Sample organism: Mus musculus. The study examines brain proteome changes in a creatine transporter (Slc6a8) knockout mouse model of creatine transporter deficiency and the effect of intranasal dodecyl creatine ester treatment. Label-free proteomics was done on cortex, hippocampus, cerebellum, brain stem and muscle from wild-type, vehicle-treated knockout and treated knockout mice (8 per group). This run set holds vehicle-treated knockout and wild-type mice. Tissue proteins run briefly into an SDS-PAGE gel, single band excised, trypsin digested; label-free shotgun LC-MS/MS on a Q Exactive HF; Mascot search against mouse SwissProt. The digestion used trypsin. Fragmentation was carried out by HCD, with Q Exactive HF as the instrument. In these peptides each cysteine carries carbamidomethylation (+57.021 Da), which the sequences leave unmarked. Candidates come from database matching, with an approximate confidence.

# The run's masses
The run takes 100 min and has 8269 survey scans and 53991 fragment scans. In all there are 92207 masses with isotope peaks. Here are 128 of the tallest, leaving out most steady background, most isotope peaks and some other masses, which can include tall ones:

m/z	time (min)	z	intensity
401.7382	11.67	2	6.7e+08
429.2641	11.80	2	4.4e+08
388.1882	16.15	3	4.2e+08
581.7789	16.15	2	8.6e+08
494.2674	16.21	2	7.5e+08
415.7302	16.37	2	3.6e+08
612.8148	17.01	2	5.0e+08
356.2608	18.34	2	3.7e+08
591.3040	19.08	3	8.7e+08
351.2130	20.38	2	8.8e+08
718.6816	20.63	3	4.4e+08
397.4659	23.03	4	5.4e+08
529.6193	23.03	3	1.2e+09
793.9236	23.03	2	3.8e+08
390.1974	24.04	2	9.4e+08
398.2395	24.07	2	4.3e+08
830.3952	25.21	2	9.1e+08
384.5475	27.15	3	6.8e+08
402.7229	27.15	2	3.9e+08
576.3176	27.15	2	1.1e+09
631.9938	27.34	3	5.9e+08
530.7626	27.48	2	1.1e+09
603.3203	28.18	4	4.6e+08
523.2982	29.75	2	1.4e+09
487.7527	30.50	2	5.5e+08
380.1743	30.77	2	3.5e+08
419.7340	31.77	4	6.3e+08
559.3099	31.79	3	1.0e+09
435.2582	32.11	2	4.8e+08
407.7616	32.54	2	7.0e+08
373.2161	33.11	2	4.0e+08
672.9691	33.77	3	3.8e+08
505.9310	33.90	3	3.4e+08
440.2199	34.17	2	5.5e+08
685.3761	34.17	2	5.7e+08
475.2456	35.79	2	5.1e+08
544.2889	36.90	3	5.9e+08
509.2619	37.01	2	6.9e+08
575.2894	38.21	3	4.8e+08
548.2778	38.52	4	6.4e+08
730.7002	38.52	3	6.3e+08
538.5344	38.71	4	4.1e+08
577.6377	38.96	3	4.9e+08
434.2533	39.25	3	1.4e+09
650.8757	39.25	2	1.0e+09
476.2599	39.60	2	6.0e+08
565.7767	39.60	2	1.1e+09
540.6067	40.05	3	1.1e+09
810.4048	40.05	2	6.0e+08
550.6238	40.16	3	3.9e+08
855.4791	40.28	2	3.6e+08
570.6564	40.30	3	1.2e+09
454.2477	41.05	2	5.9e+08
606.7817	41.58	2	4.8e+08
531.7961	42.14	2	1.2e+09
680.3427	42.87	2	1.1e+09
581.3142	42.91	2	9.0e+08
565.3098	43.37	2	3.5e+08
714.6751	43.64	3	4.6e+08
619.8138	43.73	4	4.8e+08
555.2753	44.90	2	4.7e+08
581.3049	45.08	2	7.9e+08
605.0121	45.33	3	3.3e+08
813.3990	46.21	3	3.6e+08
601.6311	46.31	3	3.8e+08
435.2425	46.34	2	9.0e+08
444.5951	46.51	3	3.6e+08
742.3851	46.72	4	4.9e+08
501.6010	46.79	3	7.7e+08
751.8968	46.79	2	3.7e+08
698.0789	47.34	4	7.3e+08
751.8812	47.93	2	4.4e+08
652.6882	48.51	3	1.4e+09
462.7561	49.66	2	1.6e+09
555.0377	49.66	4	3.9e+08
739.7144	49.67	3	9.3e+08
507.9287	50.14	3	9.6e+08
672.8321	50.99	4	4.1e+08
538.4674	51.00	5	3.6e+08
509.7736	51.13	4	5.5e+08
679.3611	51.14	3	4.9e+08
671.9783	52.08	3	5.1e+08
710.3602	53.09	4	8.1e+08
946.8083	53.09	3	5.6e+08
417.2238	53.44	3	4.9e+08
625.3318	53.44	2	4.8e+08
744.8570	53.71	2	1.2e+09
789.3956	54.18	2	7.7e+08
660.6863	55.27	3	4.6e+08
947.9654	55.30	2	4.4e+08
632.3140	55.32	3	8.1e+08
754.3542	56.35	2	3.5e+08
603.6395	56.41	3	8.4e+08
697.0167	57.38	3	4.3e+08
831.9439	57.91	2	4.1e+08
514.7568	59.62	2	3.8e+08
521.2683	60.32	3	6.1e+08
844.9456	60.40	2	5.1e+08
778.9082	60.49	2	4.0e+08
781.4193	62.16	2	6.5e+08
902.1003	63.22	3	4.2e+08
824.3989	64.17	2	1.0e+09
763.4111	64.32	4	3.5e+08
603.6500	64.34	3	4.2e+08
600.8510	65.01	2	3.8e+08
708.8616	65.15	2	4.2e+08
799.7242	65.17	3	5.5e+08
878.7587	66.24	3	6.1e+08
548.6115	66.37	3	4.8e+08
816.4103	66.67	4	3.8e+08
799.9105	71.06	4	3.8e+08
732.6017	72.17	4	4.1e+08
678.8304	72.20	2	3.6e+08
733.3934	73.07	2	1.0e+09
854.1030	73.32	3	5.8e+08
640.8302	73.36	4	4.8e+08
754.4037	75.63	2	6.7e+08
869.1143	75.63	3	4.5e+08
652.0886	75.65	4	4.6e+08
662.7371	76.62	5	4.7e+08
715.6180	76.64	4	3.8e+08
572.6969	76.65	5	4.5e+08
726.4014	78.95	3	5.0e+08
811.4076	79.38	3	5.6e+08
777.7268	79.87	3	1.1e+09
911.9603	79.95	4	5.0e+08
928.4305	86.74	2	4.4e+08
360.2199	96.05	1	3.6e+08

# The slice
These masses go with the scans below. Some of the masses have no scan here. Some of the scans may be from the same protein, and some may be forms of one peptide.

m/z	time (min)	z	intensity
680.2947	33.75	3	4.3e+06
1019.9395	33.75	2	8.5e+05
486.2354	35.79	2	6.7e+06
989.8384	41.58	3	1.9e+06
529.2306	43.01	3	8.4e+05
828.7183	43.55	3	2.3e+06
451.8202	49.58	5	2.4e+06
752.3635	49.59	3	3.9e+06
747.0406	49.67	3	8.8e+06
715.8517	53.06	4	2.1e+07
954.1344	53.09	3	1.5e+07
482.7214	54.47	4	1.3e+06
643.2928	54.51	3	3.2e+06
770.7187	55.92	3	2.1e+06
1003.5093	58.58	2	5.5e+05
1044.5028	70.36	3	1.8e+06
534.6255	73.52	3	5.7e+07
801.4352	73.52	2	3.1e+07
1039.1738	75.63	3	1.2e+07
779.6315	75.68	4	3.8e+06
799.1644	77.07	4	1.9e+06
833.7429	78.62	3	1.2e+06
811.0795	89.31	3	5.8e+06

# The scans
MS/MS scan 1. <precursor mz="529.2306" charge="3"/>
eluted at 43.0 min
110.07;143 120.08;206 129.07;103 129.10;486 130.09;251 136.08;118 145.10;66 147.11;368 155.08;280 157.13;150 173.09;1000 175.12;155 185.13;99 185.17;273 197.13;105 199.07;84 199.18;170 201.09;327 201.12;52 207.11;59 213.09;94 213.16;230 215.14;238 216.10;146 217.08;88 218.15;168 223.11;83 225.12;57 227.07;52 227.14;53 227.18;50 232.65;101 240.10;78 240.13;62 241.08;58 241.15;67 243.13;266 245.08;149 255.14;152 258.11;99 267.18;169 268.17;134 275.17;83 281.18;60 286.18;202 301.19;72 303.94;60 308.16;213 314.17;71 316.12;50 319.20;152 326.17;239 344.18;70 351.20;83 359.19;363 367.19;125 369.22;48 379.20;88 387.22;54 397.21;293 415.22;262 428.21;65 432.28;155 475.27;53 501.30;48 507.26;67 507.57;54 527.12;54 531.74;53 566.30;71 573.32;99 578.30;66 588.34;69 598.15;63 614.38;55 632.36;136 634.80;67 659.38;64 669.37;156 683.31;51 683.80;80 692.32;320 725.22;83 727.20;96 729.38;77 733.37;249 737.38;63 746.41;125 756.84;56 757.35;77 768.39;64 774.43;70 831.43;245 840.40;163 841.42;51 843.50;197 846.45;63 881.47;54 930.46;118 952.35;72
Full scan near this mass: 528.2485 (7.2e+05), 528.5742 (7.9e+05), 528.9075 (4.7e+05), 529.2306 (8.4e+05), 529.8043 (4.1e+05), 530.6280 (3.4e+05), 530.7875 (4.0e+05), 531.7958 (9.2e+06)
Best hit: AEDEEEINAELTAK with an aluminium ion in place of three protons (+23.958 Da); the site is not settled (probable, 90%)
Source protein: Myosin-4 (Myh4, Q5SX39) (or a close relative)
Assigned peaks: 173.09 -> a2+, 129.10 -> y1-H2O+, 147.11 -> y1+, 201.09 -> b2+, 415.22 -> internal AELT, 130.09 -> y1-NH3+, 326.17 -> internal ELT-H2O, 286.18 -> internal LTA, 218.15 -> y2+, 432.28 -> y4+, 319.20 -> y3+, 632.36 -> y6+, 268.17 -> internal LTA-H2O, 746.41 -> y7+, 727.20 -> b6+, 729.38 -> y7-NH3+, 301.19 -> y3-H2O+, 314.17 -> internal AEL, 344.18 -> internal ELT, 428.21 -> internal EINA, 598.15 -> b5+, 527.12 -> internal EDE(+23.96)E, 201.12 -> y2-NH3+, 316.12 -> b3+

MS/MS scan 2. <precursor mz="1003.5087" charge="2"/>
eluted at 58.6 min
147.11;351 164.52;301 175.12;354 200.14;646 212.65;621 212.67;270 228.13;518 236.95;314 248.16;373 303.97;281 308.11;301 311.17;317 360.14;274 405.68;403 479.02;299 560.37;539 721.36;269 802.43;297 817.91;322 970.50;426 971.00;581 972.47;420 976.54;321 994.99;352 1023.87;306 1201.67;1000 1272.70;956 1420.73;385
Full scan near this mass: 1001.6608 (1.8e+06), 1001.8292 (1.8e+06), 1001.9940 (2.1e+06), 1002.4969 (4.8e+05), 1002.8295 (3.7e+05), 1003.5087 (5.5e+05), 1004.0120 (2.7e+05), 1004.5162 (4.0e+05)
Best hit: NLTEEM(+15.99)AGLDENIAKLTK (probable, 90%)
Source protein: Myosin-4 (Myh4, Q5SX39) (or a close relative)
Assigned peaks: 1201.67 -> y11+, 1272.70 -> y12+, 200.14 -> a2+, 560.37 -> y5+, 228.13 -> b2+, 248.16 -> y2+, 994.99 -> prec-NH3++, 147.11 -> y1+, 311.17 -> b3-H2O+, 360.14 -> internal TEE

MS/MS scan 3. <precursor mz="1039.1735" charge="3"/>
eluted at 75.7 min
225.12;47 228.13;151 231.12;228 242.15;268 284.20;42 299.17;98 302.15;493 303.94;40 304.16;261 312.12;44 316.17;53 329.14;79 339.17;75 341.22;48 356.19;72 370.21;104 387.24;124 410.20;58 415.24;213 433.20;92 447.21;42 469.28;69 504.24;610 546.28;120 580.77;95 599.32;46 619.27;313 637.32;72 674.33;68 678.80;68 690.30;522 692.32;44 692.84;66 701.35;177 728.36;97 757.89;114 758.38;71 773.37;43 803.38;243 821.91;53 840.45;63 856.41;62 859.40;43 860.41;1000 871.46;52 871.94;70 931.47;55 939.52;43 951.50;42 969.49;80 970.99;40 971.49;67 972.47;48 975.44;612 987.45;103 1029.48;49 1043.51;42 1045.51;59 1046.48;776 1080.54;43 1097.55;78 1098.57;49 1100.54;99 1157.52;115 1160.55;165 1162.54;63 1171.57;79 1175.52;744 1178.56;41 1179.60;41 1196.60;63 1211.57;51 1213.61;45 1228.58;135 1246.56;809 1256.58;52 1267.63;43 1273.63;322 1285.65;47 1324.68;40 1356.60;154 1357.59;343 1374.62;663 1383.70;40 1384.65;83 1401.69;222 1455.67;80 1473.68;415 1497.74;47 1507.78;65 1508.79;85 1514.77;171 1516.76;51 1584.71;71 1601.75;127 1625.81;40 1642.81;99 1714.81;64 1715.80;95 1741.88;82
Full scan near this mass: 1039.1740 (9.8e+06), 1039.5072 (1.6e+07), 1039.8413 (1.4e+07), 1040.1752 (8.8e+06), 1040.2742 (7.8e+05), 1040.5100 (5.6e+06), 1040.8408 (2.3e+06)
Best hit: MVALMQEKNDLQLQVQAEADGLADAEER (secure, 99%)
Source protein: Myosin-4 (Myh4, Q5SX39)
Assigned peaks: 860.41 -> y8+, 1246.56 -> y12+, 1046.48 -> y10+, 1175.52 -> y11+, 1374.62 -> y13+, 975.44 -> y9+, 504.24 -> y4+, 690.30 -> y6+, 302.15 -> b3+, 1473.68 -> y14+, 1357.59 -> y13-NH3+, 1273.63 -> b11+, 619.27 -> y5+, 242.15 -> internal LQ, 304.16 -> y2+, 803.38 -> b7+, 231.12 -> b2+, 1401.69 -> b12+, 415.24 -> b4+, 701.35 -> b12++, 1514.77 -> b13+, 1160.55 -> b10+, 1356.60 -> y13-H2O+, 228.13 -> internal QV, 1601.75 -> y15+, 387.24 -> a4+, 546.28 -> b5+, 1157.52 -> y11-H2O+, 757.89 -> b13++, 370.21 -> internal QLQ, 1642.81 -> b14+, 299.17 -> internal VQA, 580.77 -> b10++, 1715.80 -> y16+ isotope, 433.20 -> y3+, 1384.65 -> b12-NH3+, 1741.88 -> b15+, 1455.67 -> y14-H2O+, 969.49 -> y18-H2O++, 329.14 -> internal QAE, 637.32 -> b11++, 356.19 -> internal QVQ, 1584.71 -> y15-NH3+, 469.28 -> internal QLQV, 678.80 -> y13-H2O++, 674.33 -> b6+, 971.49 -> b17++ isotope, 692.84 -> b12-NH3++, 1714.81 -> y16+, 1045.51 -> b9+, 931.47 -> b8+, 316.17 -> internal ALM, 821.91 -> b14++, 1256.58 -> b11-NH3+, 871.46 -> b15++, 341.22 -> internal LQV, 1497.74 -> b13-NH3+, 1213.61 -> b22++, 284.20 -> internal VAL, 970.99 -> b17++, 1625.81 -> b14-NH3+, 1383.70 -> b12-H2O+

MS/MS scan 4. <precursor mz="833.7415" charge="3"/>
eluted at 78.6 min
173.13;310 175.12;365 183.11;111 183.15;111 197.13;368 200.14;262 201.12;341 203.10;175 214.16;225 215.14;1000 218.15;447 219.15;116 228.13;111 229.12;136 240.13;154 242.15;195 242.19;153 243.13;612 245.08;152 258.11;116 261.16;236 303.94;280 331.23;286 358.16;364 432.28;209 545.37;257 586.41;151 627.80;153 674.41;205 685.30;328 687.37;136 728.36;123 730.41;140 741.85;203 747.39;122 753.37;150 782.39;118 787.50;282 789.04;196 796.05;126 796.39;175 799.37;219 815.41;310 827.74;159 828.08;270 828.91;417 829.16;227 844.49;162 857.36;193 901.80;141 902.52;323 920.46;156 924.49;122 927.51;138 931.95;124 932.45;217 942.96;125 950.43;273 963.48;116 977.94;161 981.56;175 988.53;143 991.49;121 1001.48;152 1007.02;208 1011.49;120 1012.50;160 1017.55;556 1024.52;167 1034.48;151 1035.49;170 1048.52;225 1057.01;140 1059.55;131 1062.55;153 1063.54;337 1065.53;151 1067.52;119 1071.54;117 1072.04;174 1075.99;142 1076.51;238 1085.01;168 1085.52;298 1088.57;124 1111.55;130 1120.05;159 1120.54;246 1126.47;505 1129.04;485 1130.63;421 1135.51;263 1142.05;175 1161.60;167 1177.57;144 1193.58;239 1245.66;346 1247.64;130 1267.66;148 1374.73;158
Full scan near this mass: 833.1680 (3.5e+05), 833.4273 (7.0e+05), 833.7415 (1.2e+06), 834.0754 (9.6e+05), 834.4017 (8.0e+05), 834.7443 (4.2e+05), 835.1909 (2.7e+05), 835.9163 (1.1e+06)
Best hit: LEDECSELKKDIDDLELTLAK + a sodium ion in place of a proton (+21.982 Da) (site open) (probable, 90%)
Source protein: Myosin-4 (Myh4, Q5SX39) (or a close relative)
Assigned peaks: 215.14 -> a2+, 243.13 -> b2+, 1017.55 -> y9+, 1126.47 -> b9+, 1129.04 -> y19++, 218.15 -> y2+, 1130.63 -> y10+, 358.16 -> b3+, 1245.66 -> y11+, 201.12 -> y2-NH3+, 685.30 -> b11++, 902.52 -> y8+, 1085.52 -> b18++ isotope, 331.23 -> y3+, 787.50 -> y7+, 828.08 -> prec-NH3+++, 200.14 -> y2-H2O+, 545.37 -> y5+, 1120.54 -> y19-NH3++, 1193.58 -> y20++, 1076.51 -> b18-NH3++, 799.37 -> b13++, 432.28 -> y4+, 1007.02 -> y17++, 674.41 -> y6+, 741.85 -> b12++, 1085.01 -> b18++, 977.94 -> b16++, 1120.05 -> y19-H2O++, 827.74 -> prec-H2O+++, 242.19 -> internal LK, 627.80 -> b10++, 1062.55 -> y18-H2O++, 245.08 -> internal ED, 1034.48 -> b17++, 1075.99 -> b18-H2O++, 229.12 -> internal DI, 687.37 -> y12++, 796.05 -> y20+++, 1071.54 -> y18++

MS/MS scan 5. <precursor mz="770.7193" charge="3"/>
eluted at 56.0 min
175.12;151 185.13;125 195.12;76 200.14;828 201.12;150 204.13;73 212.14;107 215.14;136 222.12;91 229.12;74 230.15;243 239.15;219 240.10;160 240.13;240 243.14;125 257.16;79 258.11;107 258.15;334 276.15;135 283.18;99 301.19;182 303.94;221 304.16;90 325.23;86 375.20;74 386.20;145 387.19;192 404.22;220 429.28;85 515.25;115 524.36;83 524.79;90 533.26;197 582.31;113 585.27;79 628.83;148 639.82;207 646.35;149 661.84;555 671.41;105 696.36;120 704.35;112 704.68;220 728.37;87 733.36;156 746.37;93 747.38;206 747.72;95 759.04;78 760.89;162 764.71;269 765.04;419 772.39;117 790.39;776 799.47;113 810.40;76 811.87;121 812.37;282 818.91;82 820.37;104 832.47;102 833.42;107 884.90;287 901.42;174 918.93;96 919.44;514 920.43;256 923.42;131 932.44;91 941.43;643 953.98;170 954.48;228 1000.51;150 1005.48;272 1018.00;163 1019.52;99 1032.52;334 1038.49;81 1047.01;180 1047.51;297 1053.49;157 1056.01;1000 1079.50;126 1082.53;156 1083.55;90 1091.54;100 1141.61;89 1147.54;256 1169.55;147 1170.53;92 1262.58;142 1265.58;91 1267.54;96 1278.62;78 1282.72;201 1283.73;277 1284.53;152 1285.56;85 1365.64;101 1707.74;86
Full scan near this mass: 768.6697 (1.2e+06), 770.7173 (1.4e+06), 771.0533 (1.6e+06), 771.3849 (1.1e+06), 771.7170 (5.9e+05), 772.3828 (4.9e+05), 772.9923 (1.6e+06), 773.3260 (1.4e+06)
Best hit: unknown

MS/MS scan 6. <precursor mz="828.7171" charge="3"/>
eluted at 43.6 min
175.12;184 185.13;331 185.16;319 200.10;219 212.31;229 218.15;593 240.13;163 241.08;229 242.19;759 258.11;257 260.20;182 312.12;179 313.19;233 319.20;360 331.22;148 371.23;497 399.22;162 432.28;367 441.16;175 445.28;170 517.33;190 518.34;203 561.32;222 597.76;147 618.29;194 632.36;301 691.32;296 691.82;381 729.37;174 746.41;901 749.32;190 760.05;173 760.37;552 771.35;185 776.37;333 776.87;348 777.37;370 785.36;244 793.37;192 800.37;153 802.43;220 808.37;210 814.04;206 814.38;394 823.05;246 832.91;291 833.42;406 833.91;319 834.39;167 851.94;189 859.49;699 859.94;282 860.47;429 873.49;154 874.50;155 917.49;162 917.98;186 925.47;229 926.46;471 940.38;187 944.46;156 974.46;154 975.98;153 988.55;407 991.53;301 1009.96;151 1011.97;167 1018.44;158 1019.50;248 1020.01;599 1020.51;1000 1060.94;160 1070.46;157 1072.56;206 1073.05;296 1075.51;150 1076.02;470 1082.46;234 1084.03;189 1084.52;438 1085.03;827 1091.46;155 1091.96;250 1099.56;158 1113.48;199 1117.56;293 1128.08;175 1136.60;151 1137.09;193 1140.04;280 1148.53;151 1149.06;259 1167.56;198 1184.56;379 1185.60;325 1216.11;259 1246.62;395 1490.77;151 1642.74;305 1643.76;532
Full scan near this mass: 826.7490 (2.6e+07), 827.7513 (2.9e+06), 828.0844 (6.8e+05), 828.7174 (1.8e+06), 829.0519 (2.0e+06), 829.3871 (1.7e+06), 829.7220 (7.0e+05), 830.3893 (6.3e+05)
Relative to scan 1, the neutral mass is about 898.46 Da heavier. The peaks in common include scan 1's y2+, y3+, y4+, y6+ and y7+.
Best hit: IKELTERAEDEEEINAELTAK with an iron(III) ion in place of three protons (+52.911 Da) (unlocalised) (probable, 90%)
Source protein: Myosin-4 (Myh4, Q5SX39)
Assigned peaks: 746.41 -> y7+, 242.19 -> b2+, 859.49 -> y8+, 218.15 -> y2+, 1246.62 -> y11+, 432.28 -> y4+, 319.20 -> y3+, 632.36 -> y6+, 561.32 -> y5+, 729.37 -> y7-NH3+, 1099.56 -> y10-H2O+, 974.46 -> y17++

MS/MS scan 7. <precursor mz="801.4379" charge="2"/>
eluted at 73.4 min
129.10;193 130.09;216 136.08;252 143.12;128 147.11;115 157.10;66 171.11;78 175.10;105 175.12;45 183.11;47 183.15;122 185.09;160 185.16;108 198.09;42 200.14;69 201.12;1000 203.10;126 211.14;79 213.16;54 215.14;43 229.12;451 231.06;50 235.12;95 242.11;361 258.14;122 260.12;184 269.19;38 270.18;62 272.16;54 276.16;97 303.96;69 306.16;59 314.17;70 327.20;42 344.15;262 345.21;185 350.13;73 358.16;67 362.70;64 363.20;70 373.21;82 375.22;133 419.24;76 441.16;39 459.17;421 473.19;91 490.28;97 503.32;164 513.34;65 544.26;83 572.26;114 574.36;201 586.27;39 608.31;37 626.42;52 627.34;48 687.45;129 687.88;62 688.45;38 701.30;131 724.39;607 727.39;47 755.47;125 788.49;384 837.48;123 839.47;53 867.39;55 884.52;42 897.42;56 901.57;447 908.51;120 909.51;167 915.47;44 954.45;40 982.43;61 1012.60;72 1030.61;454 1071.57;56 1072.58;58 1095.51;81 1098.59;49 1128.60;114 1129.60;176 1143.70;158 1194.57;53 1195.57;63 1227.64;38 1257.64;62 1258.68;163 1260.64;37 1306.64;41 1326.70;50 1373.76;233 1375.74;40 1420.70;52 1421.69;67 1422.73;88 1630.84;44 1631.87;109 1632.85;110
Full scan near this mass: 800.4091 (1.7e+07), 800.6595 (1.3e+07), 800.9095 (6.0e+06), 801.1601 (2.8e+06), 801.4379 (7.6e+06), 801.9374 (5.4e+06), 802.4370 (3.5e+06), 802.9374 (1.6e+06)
Best hit: DIDDLELTLAKVEK (secure, 99%)
Source protein: Myosin-4 (Myh4, Q5SX39) (or a close relative)
Assigned peaks: 201.12 -> a2+, 1030.61 -> y9+, 229.12 -> b2+, 901.57 -> y8+, 459.17 -> b4+, 788.49 -> y7+, 344.15 -> b3+, 1373.76 -> y12+, 130.09 -> y1-NH3+, 574.36 -> y5+, 129.10 -> y1-H2O+, 503.32 -> y4+, 1143.70 -> y10+, 375.22 -> y3+, 701.30 -> b6+, 258.14 -> y2-H2O+, 147.11 -> y1+, 572.26 -> b5+, 276.16 -> y2+, 473.19 -> internal DDLE, 544.26 -> a5+, 1012.60 -> y9-H2O+, 200.14 -> internal AK, 358.16 -> internal DLE, 897.42 -> b8-H2O+, 1326.70 -> b12+, 231.06 -> internal DD, 215.14 -> internal LT, 441.16 -> b4-H2O+, 1227.64 -> b11+

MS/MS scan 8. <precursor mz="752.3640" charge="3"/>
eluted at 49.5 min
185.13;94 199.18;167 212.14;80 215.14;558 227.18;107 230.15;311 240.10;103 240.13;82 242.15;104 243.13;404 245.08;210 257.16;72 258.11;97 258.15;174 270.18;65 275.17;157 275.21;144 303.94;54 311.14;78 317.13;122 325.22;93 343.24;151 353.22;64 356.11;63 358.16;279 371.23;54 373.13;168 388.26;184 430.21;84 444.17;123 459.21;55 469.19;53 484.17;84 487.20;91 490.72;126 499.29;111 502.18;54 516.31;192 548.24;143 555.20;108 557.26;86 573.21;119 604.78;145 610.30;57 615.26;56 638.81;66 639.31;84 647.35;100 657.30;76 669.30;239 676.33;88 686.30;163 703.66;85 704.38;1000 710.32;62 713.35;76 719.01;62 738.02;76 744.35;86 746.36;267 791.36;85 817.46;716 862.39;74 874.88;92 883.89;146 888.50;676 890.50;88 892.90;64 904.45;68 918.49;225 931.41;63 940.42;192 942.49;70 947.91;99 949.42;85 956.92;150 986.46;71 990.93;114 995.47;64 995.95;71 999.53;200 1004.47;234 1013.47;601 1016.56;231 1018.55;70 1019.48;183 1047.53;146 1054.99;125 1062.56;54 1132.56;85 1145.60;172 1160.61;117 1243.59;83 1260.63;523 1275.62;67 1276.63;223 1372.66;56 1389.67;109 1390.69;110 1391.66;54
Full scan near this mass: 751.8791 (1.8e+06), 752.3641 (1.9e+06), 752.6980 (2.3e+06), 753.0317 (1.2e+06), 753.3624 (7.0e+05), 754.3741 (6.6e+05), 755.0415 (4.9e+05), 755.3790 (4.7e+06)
Best hit: TKLEQQVDDLEGSLEQEKK plus a potassium ion in place of a proton (+37.956 Da), site not determined (probable, 90%)
Source protein: Myosin-4 (Myh4, Q5SX39) (or a close relative)
Assigned peaks: 1013.47 -> y17++, 230.15 -> b2+, 358.16 -> internal DLE, 746.36 -> prec-H2O+++, 669.30 -> b11++, 1004.47 -> y17-H2O++, 918.49 -> y8+, 258.15 -> y4-NH3++, 343.24 -> b3+, 956.92 -> y16++, 883.89 -> y15-NH3++, 1047.53 -> y9+, 604.78 -> b10++, 275.21 -> y2+, 548.24 -> b9++, 490.72 -> b8++, 1054.99 -> b18++, 1160.61 -> y10+, 990.93 -> b17++, 947.91 -> y16-H2O++, 325.22 -> b3-H2O+, 212.14 -> b2-H2O+, 862.39 -> b15++, 1275.62 -> y11+, 353.22 -> internal KLE-H2O, 371.23 -> internal KLE

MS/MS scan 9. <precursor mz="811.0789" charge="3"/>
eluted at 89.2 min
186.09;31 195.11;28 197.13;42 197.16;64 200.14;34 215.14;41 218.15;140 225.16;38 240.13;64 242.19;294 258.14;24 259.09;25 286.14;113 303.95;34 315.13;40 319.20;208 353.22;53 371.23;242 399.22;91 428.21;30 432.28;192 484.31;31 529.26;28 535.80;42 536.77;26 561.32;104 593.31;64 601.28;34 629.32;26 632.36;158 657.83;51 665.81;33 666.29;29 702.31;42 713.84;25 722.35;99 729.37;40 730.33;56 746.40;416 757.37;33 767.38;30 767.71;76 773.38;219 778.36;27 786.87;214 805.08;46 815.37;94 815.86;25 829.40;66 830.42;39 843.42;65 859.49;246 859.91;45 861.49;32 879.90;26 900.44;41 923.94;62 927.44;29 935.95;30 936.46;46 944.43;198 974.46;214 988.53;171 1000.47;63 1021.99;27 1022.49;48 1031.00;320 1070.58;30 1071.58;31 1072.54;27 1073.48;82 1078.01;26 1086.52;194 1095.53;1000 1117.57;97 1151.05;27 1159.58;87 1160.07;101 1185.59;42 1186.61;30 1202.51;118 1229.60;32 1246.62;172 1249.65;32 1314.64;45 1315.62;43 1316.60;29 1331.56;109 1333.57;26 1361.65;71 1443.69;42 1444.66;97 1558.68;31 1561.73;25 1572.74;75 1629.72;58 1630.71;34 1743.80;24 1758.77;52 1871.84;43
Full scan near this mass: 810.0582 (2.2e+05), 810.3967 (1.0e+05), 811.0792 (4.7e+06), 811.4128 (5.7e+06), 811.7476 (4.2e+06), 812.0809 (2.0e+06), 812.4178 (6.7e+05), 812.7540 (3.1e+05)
Against scan 6, this peptide measures about 52.91 Da lighter. The peaks in common include scan 6's y3+, y4+, y5+, y6+, y7+, y8+, y11+ and y17++.
Best hit: IKELTERAEDEEEINAELTAK (secure, 99%)
Source protein: Myosin-4 (Myh4, Q5SX39)
Assigned peaks: 1095.53 -> y19++, 746.40 -> y7+, 1031.00 -> y18++, 242.19 -> b2+, 859.49 -> y8+, 371.23 -> b3+, 773.38 -> y20+++, 786.87 -> b13++, 974.46 -> y17++, 319.20 -> y3+, 1086.52 -> y19-H2O++, 432.28 -> y4+, 1246.62 -> y11+, 988.53 -> y9+, 632.36 -> y6+, 218.15 -> y2+, 561.32 -> y5+, 722.35 -> b12++, 1117.57 -> y10+, 1159.58 -> y20++, 1572.74 -> b13+, 1361.65 -> y12+, 843.42 -> b14++, 240.13 -> internal KE-H2O, 593.31 -> b10++, 1000.47 -> b17++, 923.94 -> y16++, 353.22 -> b3-H2O+, 657.83 -> b11++, 1022.49 -> y18-NH3++, 936.46 -> b16++ isotope, 805.08 -> prec-H2O+++, 1314.64 -> b11+, 1443.69 -> b12+, 535.80 -> b9++, 197.13 -> internal LT-H2O, 900.44 -> b15++, 215.14 -> internal LT, 315.13 -> internal NAE, 729.37 -> y7-NH3+, 225.16 -> b2-NH3+, 200.14 -> y2-H2O+, 1229.60 -> y11-NH3+, 484.31 -> b4+, 186.09 -> internal NA, 1070.58 -> b9+, 428.21 -> internal EINA, 935.95 -> b16++, 927.44 -> b16-NH3++, 1151.05 -> y20-NH3++, 778.36 -> b13-NH3++, 1021.99 -> y18-H2O++, 1561.73 -> y14+, 259.09 -> internal EE, 713.84 -> b12-NH3++, 258.14 -> internal KE

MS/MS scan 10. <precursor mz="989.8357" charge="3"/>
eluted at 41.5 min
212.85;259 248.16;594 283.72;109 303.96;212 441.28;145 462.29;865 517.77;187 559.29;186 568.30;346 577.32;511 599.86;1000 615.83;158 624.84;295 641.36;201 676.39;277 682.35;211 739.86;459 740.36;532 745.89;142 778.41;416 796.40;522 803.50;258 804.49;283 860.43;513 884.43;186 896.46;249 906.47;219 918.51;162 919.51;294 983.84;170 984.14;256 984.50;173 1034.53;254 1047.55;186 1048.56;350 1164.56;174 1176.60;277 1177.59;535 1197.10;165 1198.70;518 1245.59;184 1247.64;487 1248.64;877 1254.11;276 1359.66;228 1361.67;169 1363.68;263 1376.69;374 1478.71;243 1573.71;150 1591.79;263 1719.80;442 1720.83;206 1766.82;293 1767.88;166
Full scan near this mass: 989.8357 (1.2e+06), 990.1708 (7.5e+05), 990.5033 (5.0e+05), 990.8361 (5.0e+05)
Best hit: KALQEAHQQTLDDLQAEEDKVN(+0.98)TLTK (secure, 99%)
Source protein: Myosin-4 (Myh4, Q5SX39) (or a close relative)
Assigned peaks: 1248.64 -> y11+, 462.29 -> y4+, 248.16 -> y2+, 1177.59 -> y10+, 740.36 -> b13++ isotope, 796.40 -> b14++, 860.43 -> b15++, 577.32 -> y5+, 739.86 -> b13++, 1719.80 -> y15+, 778.41 -> b7+, 1376.69 -> y12+, 1048.56 -> y9+, 568.30 -> b10++, 624.84 -> b11++, 919.51 -> y8+, 804.49 -> y7+, 676.39 -> y6+, 1591.79 -> b14+, 1363.68 -> b12+, 984.14 -> prec-NH3+++, 1034.53 -> b9+, 1478.71 -> b13+, 1359.66 -> y12-NH3+, 906.47 -> b8+, 682.35 -> b12++, 641.36 -> b6+, 517.77 -> b9++, 559.29 -> b10-H2O++, 983.84 -> prec-H2O+++, 615.83 -> b11-H2O++, 441.28 -> b4+

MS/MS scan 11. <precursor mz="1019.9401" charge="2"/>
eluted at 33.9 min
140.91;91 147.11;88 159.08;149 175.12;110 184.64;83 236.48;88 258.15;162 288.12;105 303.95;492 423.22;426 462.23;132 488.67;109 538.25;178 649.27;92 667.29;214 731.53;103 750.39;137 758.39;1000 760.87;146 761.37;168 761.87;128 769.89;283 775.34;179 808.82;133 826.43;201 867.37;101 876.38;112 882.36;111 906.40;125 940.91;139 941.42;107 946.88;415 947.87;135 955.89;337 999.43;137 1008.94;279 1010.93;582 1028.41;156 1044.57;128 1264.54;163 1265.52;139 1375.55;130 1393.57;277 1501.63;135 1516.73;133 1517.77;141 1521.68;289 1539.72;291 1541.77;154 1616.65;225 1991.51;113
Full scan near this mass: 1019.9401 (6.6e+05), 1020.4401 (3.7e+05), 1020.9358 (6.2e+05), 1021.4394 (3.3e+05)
Best hit: SAETEKEMANMKEDFEK + a sodium ion in place of a proton (+21.982 Da) (site open) (probable, 90%)
Source protein: Myosin-4 (Myh4, Q5SX39)
Assigned peaks: 1010.93 -> prec-H2O++, 423.22 -> y3+, 946.88 -> b16++, 1521.68 -> y12+, 1393.57 -> y11+, 1616.65 -> b14+, 667.29 -> b12-NH3++, 775.34 -> b7+, 538.25 -> y4+, 1264.54 -> y10+, 258.15 -> y2-H2O+, 159.08 -> b2+, 940.91 -> y15++, 1501.63 -> b13+, 808.82 -> b14++, 1375.55 -> y11-H2O+, 906.40 -> b8+, 876.38 -> y14++, 882.36 -> b15++, 288.12 -> b3+, 867.37 -> y14-H2O++, 147.11 -> y1+

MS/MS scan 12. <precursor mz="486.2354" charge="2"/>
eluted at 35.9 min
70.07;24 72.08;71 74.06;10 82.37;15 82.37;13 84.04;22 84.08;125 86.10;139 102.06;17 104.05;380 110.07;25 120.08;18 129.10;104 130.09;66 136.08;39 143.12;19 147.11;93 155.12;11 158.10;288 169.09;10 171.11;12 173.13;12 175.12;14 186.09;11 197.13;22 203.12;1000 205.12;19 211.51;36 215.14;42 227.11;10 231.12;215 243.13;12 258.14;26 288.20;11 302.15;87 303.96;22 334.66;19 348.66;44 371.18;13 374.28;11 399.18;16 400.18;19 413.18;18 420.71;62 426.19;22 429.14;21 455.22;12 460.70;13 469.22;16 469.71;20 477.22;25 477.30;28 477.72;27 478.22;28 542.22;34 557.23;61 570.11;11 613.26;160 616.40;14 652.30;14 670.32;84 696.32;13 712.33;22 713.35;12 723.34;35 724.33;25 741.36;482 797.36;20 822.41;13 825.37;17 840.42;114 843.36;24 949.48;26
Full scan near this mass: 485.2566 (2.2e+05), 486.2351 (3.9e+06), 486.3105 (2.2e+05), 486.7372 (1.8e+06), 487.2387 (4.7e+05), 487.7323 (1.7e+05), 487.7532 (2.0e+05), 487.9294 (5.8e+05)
Best hit: MVALMQEK with a sodium ion in place of a proton (+21.982 Da) (unlocalised) (probable, 90%)
Source protein: Myosin-4 (Myh4, Q5SX39) (or a close relative)
Assigned peaks: 203.12 -> a2+, 741.36 -> y6+, 104.05 -> imm M, 231.12 -> b2+, 86.10 -> imm L/I, 84.08 -> imm K-NH3, 840.42 -> y7+, 129.10 -> y1-H2O+, 147.11 -> y1+, 302.15 -> b3+, 670.32 -> y5+, 72.08 -> imm V, 130.09 -> y1-NH3+, 420.71 -> y7++, 557.23 -> y4+, 723.34 -> y6-H2O+, 477.72 -> prec-NH3++, 724.33 -> y6-NH3+, 426.19 -> y3+, 84.04 -> imm Q-NH3, 143.12 -> internal VA-CO, 652.30 -> y5-H2O+, 822.41 -> y7-H2O+, 371.18 -> y6++, 171.11 -> internal VA

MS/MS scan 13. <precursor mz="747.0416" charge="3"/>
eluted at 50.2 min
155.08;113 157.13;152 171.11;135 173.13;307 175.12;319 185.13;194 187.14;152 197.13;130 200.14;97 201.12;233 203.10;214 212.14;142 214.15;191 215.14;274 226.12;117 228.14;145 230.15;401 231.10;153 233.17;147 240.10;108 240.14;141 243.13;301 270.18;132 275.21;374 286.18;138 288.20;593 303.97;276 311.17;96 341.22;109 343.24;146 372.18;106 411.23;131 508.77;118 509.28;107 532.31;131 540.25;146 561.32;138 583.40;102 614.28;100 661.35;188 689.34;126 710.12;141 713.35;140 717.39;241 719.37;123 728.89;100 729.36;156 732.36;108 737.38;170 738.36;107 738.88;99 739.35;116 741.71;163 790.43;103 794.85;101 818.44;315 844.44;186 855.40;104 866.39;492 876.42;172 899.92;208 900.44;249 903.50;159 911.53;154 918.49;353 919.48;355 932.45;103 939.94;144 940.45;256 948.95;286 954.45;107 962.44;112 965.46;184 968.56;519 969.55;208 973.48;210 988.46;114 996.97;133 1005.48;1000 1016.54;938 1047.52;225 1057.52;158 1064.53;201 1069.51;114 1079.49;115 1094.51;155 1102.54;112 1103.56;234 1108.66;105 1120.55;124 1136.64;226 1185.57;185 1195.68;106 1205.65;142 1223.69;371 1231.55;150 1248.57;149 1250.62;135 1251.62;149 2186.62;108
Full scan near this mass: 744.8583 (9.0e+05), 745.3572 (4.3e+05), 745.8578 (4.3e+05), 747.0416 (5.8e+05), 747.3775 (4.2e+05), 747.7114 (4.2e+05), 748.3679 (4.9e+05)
Relative to scan 8, the neutral mass is about 15.97 Da lighter. The peaks in common include that scan's b2+, b3+, y2+, y8+ and y9+. Moved by the same mass, divided by the ion's charge: scan 8's b9++ to 540.25, y16++ to 948.95, y17++ to 1005.48.
Best hit: TKLEQQVDDLEGSLEQEKK with a sodium ion in place of a proton (+21.982 Da) (unlocalised) (probable, 90%)
Source protein: Myosin-4 (Myh4, Q5SX39) (or a close relative)
Assigned peaks: 1005.48 -> y17++, 230.15 -> b2+, 275.21 -> y2+, 918.49 -> y8+, 948.95 -> y16++, 940.45 -> y16-H2O++ isotope, 1047.52 -> y9+, 661.35 -> y5+, 844.44 -> y7-NH3+, 343.24 -> b3+, 540.25 -> b9++, 939.94 -> y16-H2O++, 212.14 -> b2-H2O+, 713.35 -> y18+++, 996.97 -> y17-NH3++, 532.31 -> y4+, 1079.49 -> b9+, 1069.51 -> y18++, 732.36 -> b6-H2O+

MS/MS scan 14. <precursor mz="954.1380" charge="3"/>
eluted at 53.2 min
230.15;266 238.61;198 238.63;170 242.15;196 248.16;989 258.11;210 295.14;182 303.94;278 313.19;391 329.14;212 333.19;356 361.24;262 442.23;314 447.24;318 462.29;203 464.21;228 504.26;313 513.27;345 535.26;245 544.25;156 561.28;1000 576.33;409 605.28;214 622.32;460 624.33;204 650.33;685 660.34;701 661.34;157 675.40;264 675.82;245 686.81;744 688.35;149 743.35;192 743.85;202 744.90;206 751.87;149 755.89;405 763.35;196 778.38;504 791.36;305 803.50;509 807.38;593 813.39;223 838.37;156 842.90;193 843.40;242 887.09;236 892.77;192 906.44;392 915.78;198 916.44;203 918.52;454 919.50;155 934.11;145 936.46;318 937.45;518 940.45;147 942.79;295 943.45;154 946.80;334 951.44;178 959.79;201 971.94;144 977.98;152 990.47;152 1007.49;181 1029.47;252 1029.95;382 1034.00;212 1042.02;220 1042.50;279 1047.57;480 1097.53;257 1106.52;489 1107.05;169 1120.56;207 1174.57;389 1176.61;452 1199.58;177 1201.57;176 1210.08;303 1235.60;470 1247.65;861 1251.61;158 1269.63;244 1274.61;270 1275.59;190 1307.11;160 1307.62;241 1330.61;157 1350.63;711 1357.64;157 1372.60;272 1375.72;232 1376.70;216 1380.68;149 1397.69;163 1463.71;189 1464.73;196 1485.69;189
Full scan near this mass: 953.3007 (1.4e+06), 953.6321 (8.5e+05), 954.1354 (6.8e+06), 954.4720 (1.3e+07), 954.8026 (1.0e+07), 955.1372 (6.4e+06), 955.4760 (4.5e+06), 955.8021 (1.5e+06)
Best hit: ALQEAHQQTLDDLQAEEDKVNTLTK plus a sodium ion in place of a proton (+21.982 Da), site not determined (probable, 90%)
Source protein: Myosin-4 (Myh4, Q5SX39) (or a close relative)
Assigned peaks: 248.16 -> y2+, 1247.65 -> y11+, 686.81 -> b12++, 650.33 -> b6+, 807.38 -> b14++, 803.50 -> y7+, 778.38 -> b7+, 1047.57 -> y9+, 1235.60 -> b11+, 918.52 -> y8+, 1176.61 -> y10+, 576.33 -> y5+, 906.44 -> b8+, 313.19 -> b3+, 1174.57 -> y20++, 513.27 -> b5+, 442.23 -> b4+, 504.26 -> b9++, 1210.08 -> y21++, 1372.60 -> b12+, 1274.61 -> y22++, 230.15 -> y2-H2O+, 675.40 -> y6+, 361.24 -> y3+, 1097.53 -> y19-NH3++, 1029.47 -> b18++, 843.40 -> b15++ isotope, 1375.72 -> y12+, 813.39 -> y14++, 1042.02 -> y18++, 329.14 -> internal QEA, 258.11 -> internal QE, 1120.56 -> b10+, 744.90 -> y13++, 624.33 -> y11++, 462.29 -> y4+, 743.85 -> b13++ isotope, 242.15 -> internal LQ, 842.90 -> b15++, 743.35 -> b13++, 892.77 -> y23+++, 1485.69 -> b13+, 1007.49 -> b9+, 1201.57 -> y21-NH3++, 1307.11 -> b23++, 1357.64 -> b24++, 977.98 -> y17++, 990.47 -> b9-NH3+, 688.35 -> y12++, 971.94 -> b17++

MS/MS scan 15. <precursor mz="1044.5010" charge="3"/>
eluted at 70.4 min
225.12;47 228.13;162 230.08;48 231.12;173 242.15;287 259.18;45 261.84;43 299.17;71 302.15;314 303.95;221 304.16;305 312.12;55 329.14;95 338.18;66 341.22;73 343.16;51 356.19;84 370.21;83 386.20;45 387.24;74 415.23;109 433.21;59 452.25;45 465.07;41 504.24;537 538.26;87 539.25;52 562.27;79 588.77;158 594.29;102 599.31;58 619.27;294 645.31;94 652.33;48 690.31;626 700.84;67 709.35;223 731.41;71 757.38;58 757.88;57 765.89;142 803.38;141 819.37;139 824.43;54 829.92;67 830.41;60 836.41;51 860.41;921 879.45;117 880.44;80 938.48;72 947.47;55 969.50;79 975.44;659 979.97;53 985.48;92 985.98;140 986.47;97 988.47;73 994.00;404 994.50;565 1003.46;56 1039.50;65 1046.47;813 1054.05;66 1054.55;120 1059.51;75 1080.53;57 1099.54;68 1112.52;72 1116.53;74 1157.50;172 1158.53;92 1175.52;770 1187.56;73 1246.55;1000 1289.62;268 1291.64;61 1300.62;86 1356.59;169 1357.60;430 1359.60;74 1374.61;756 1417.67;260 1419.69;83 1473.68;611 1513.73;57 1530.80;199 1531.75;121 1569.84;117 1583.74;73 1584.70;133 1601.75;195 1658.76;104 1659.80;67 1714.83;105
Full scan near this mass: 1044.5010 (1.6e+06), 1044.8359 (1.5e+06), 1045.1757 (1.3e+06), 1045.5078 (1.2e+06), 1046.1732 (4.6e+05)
Relative to scan 3, this peptide measures about 15.98 Da heavier. The peaks in common include scan 3's y9+, y10+, y11+, y12+, y13+, y14+, y15+ and y16+. Shifted by that mass, divided by the ion's charge: that scan's b5+ to 562.27, b7+ to 819.37, b8+ to 947.47, b10++ to 588.77, b11+ to 1289.62.
Best hit: MVALM(+15.99)QEKNDLQLQVQAEADGLADAEER (secure, 99%)
Source protein: Myosin-4 (Myh4, Q5SX39)
Assigned peaks: 1246.55 -> y12+, 860.41 -> y8+, 1046.47 -> y10+, 1175.52 -> y11+, 1374.61 -> y13+, 975.44 -> y9+, 690.31 -> y6+, 1473.68 -> y14+, 504.24 -> y4+, 1357.60 -> y13-NH3+, 302.15 -> b3+, 304.16 -> y2+, 619.27 -> y5+, 242.15 -> internal LQ, 1289.62 -> b11+, 1417.67 -> b12+, 709.35 -> b12++, 1601.75 -> y15+, 231.12 -> b2+, 1157.50 -> y11-H2O+, 1356.59 -> y13-H2O+, 228.13 -> internal QV, 588.77 -> b10++, 765.89 -> b13++, 803.38 -> y7+, 819.37 -> b7+, 1584.70 -> y15-NH3+, 879.45 -> b15++, 415.23 -> b4+, 1714.83 -> y16+, 329.14 -> internal QAE, 645.31 -> b11++, 1158.53 -> b10-H2O+, 356.19 -> internal QVQ, 370.21 -> internal QLQ, 562.27 -> b5+, 387.24 -> a4+, 341.22 -> internal LQV, 1583.74 -> y15-H2O+, 299.17 -> internal VQA, 700.84 -> b12-NH3++, 829.92 -> b14++, 433.21 -> y3+, 1513.73 -> b13-NH3+, 947.47 -> b8+, 343.16 -> internal NDL, 230.08 -> internal ND, 386.20 -> internal QEK

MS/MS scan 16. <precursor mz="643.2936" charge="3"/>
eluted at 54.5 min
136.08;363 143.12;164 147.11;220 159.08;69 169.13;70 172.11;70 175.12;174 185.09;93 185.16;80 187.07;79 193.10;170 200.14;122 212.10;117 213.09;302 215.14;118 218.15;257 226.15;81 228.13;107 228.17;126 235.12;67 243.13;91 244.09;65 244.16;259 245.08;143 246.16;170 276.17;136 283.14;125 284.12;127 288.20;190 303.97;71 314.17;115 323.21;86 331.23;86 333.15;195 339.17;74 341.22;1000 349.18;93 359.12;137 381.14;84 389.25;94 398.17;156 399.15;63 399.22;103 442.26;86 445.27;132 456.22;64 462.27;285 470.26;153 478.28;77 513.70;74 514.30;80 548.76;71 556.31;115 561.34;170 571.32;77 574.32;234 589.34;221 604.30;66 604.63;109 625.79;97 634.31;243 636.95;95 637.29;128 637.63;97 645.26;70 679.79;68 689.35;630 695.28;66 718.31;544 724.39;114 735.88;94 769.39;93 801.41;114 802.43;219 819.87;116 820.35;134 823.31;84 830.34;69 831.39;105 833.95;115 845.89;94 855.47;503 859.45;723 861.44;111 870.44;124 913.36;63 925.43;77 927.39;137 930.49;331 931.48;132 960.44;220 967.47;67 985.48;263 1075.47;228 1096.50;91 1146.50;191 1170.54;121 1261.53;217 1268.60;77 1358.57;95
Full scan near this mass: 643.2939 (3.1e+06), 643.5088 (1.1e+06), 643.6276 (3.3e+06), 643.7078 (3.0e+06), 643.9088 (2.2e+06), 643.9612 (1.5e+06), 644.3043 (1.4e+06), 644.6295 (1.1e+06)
Best hit: VKNLTEEMAGLDENIAK plus an iron(III) ion in place of three protons (+52.911 Da), site not determined (probable, 90%)
Source protein: Myosin-4 (Myh4, Q5SX39) (or a close relative)
Assigned peaks: 859.45 -> y8+, 689.35 -> y6+, 930.49 -> y9+, 218.15 -> y2+, 574.32 -> y5+, 147.11 -> y1+, 802.43 -> y7+, 359.12 -> internal DEN, 445.27 -> y4+, 637.29 -> prec-H2O+++, 228.17 -> b2+, 200.14 -> y2-H2O+, 556.31 -> y5-H2O+, 331.23 -> y3+

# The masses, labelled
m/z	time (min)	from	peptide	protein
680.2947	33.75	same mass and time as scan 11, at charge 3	SAETEKEMANMKEDFEK with a sodium ion in place of a proton (+21.982 Da); the site is not settled	Myh4
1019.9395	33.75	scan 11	SAETEKEMANMKEDFEK with a sodium ion in place of a proton (+21.982 Da) (unlocalised)	Myh4
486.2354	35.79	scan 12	MVALMQEK plus a sodium ion in place of a proton (+21.982 Da), site not determined	Myh4 (or a close relative)
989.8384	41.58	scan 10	KALQEAHQQTLDDLQAEEDKVN(+0.98)TLTK	Myh4 (or a close relative)
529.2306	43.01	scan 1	AEDEEEINAELTAK, carrying an aluminium ion in place of three protons (+23.958 Da) at an undetermined site	Myh4 (or a close relative)
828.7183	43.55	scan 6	IKELTERAEDEEEINAELTAK with an iron(III) ion in place of three protons (+52.911 Da) (unlocalised)	Myh4
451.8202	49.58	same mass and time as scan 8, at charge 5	TKLEQQVDDLEGSLEQEKK and a potassium ion in place of a proton (+37.956 Da), position not fixed by the fragments	Myh4 (or a close relative)
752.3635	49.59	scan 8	TKLEQQVDDLEGSLEQEKK, carrying a potassium ion in place of a proton (+37.956 Da) at an undetermined site	Myh4 (or a close relative)
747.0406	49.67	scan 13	TKLEQQVDDLEGSLEQEKK with a sodium ion in place of a proton (+21.982 Da) (unlocalised)	Myh4 (or a close relative)
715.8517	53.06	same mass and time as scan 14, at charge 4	ALQEAHQQTLDDLQAEEDKVNTLTK and a sodium ion in place of a proton (+21.982 Da), position not fixed by the fragments	Myh4 (or a close relative)
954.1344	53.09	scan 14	ALQEAHQQTLDDLQAEEDKVNTLTK, carrying a sodium ion in place of a proton (+21.982 Da) at an undetermined site	Myh4 (or a close relative)
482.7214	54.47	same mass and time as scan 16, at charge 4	VKNLTEEMAGLDENIAK and an iron(III) ion in place of three protons (+52.911 Da), position not fixed by the fragments	Myh4 (or a close relative)
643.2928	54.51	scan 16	VKNLTEEMAGLDENIAK and an iron(III) ion in place of three protons (+52.911 Da), position not fixed by the fragments	Myh4 (or a close relative)
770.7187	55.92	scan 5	no label	-
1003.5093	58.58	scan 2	NLTEEM(+15.99)AGLDENIAKLTK	Myh4 (or a close relative)
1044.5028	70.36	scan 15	MVALM(+15.99)QEKNDLQLQVQAEADGLADAEER	Myh4
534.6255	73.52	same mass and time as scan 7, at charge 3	DIDDLELTLAKVEK	Myh4 (or a close relative)
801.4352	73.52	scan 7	DIDDLELTLAKVEK	Myh4 (or a close relative)
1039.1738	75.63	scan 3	MVALMQEKNDLQLQVQAEADGLADAEER	Myh4
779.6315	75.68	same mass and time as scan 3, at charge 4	MVALMQEKNDLQLQVQAEADGLADAEER	Myh4
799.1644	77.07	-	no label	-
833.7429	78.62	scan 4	LEDECSELKKDIDDLELTLAK with a sodium ion in place of a proton (+21.982 Da) (unlocalised)	Myh4 (or a close relative)
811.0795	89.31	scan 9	IKELTERAEDEEEINAELTAK	Myh4

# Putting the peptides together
- Scans 1, 2, 3, 4, 6, 7, 8, 9, 10, 11, 12, 13, 14, 15 and 16: 12 peptides of Myosin-4 (Myh4, Q5SX39). These scans cover residues 846-862, 881-908, 923-943, 947-970, 979-998, 1001-1026 and 1029-1047 of its 1939 residues. 9 of the peptides could also come from a close relative.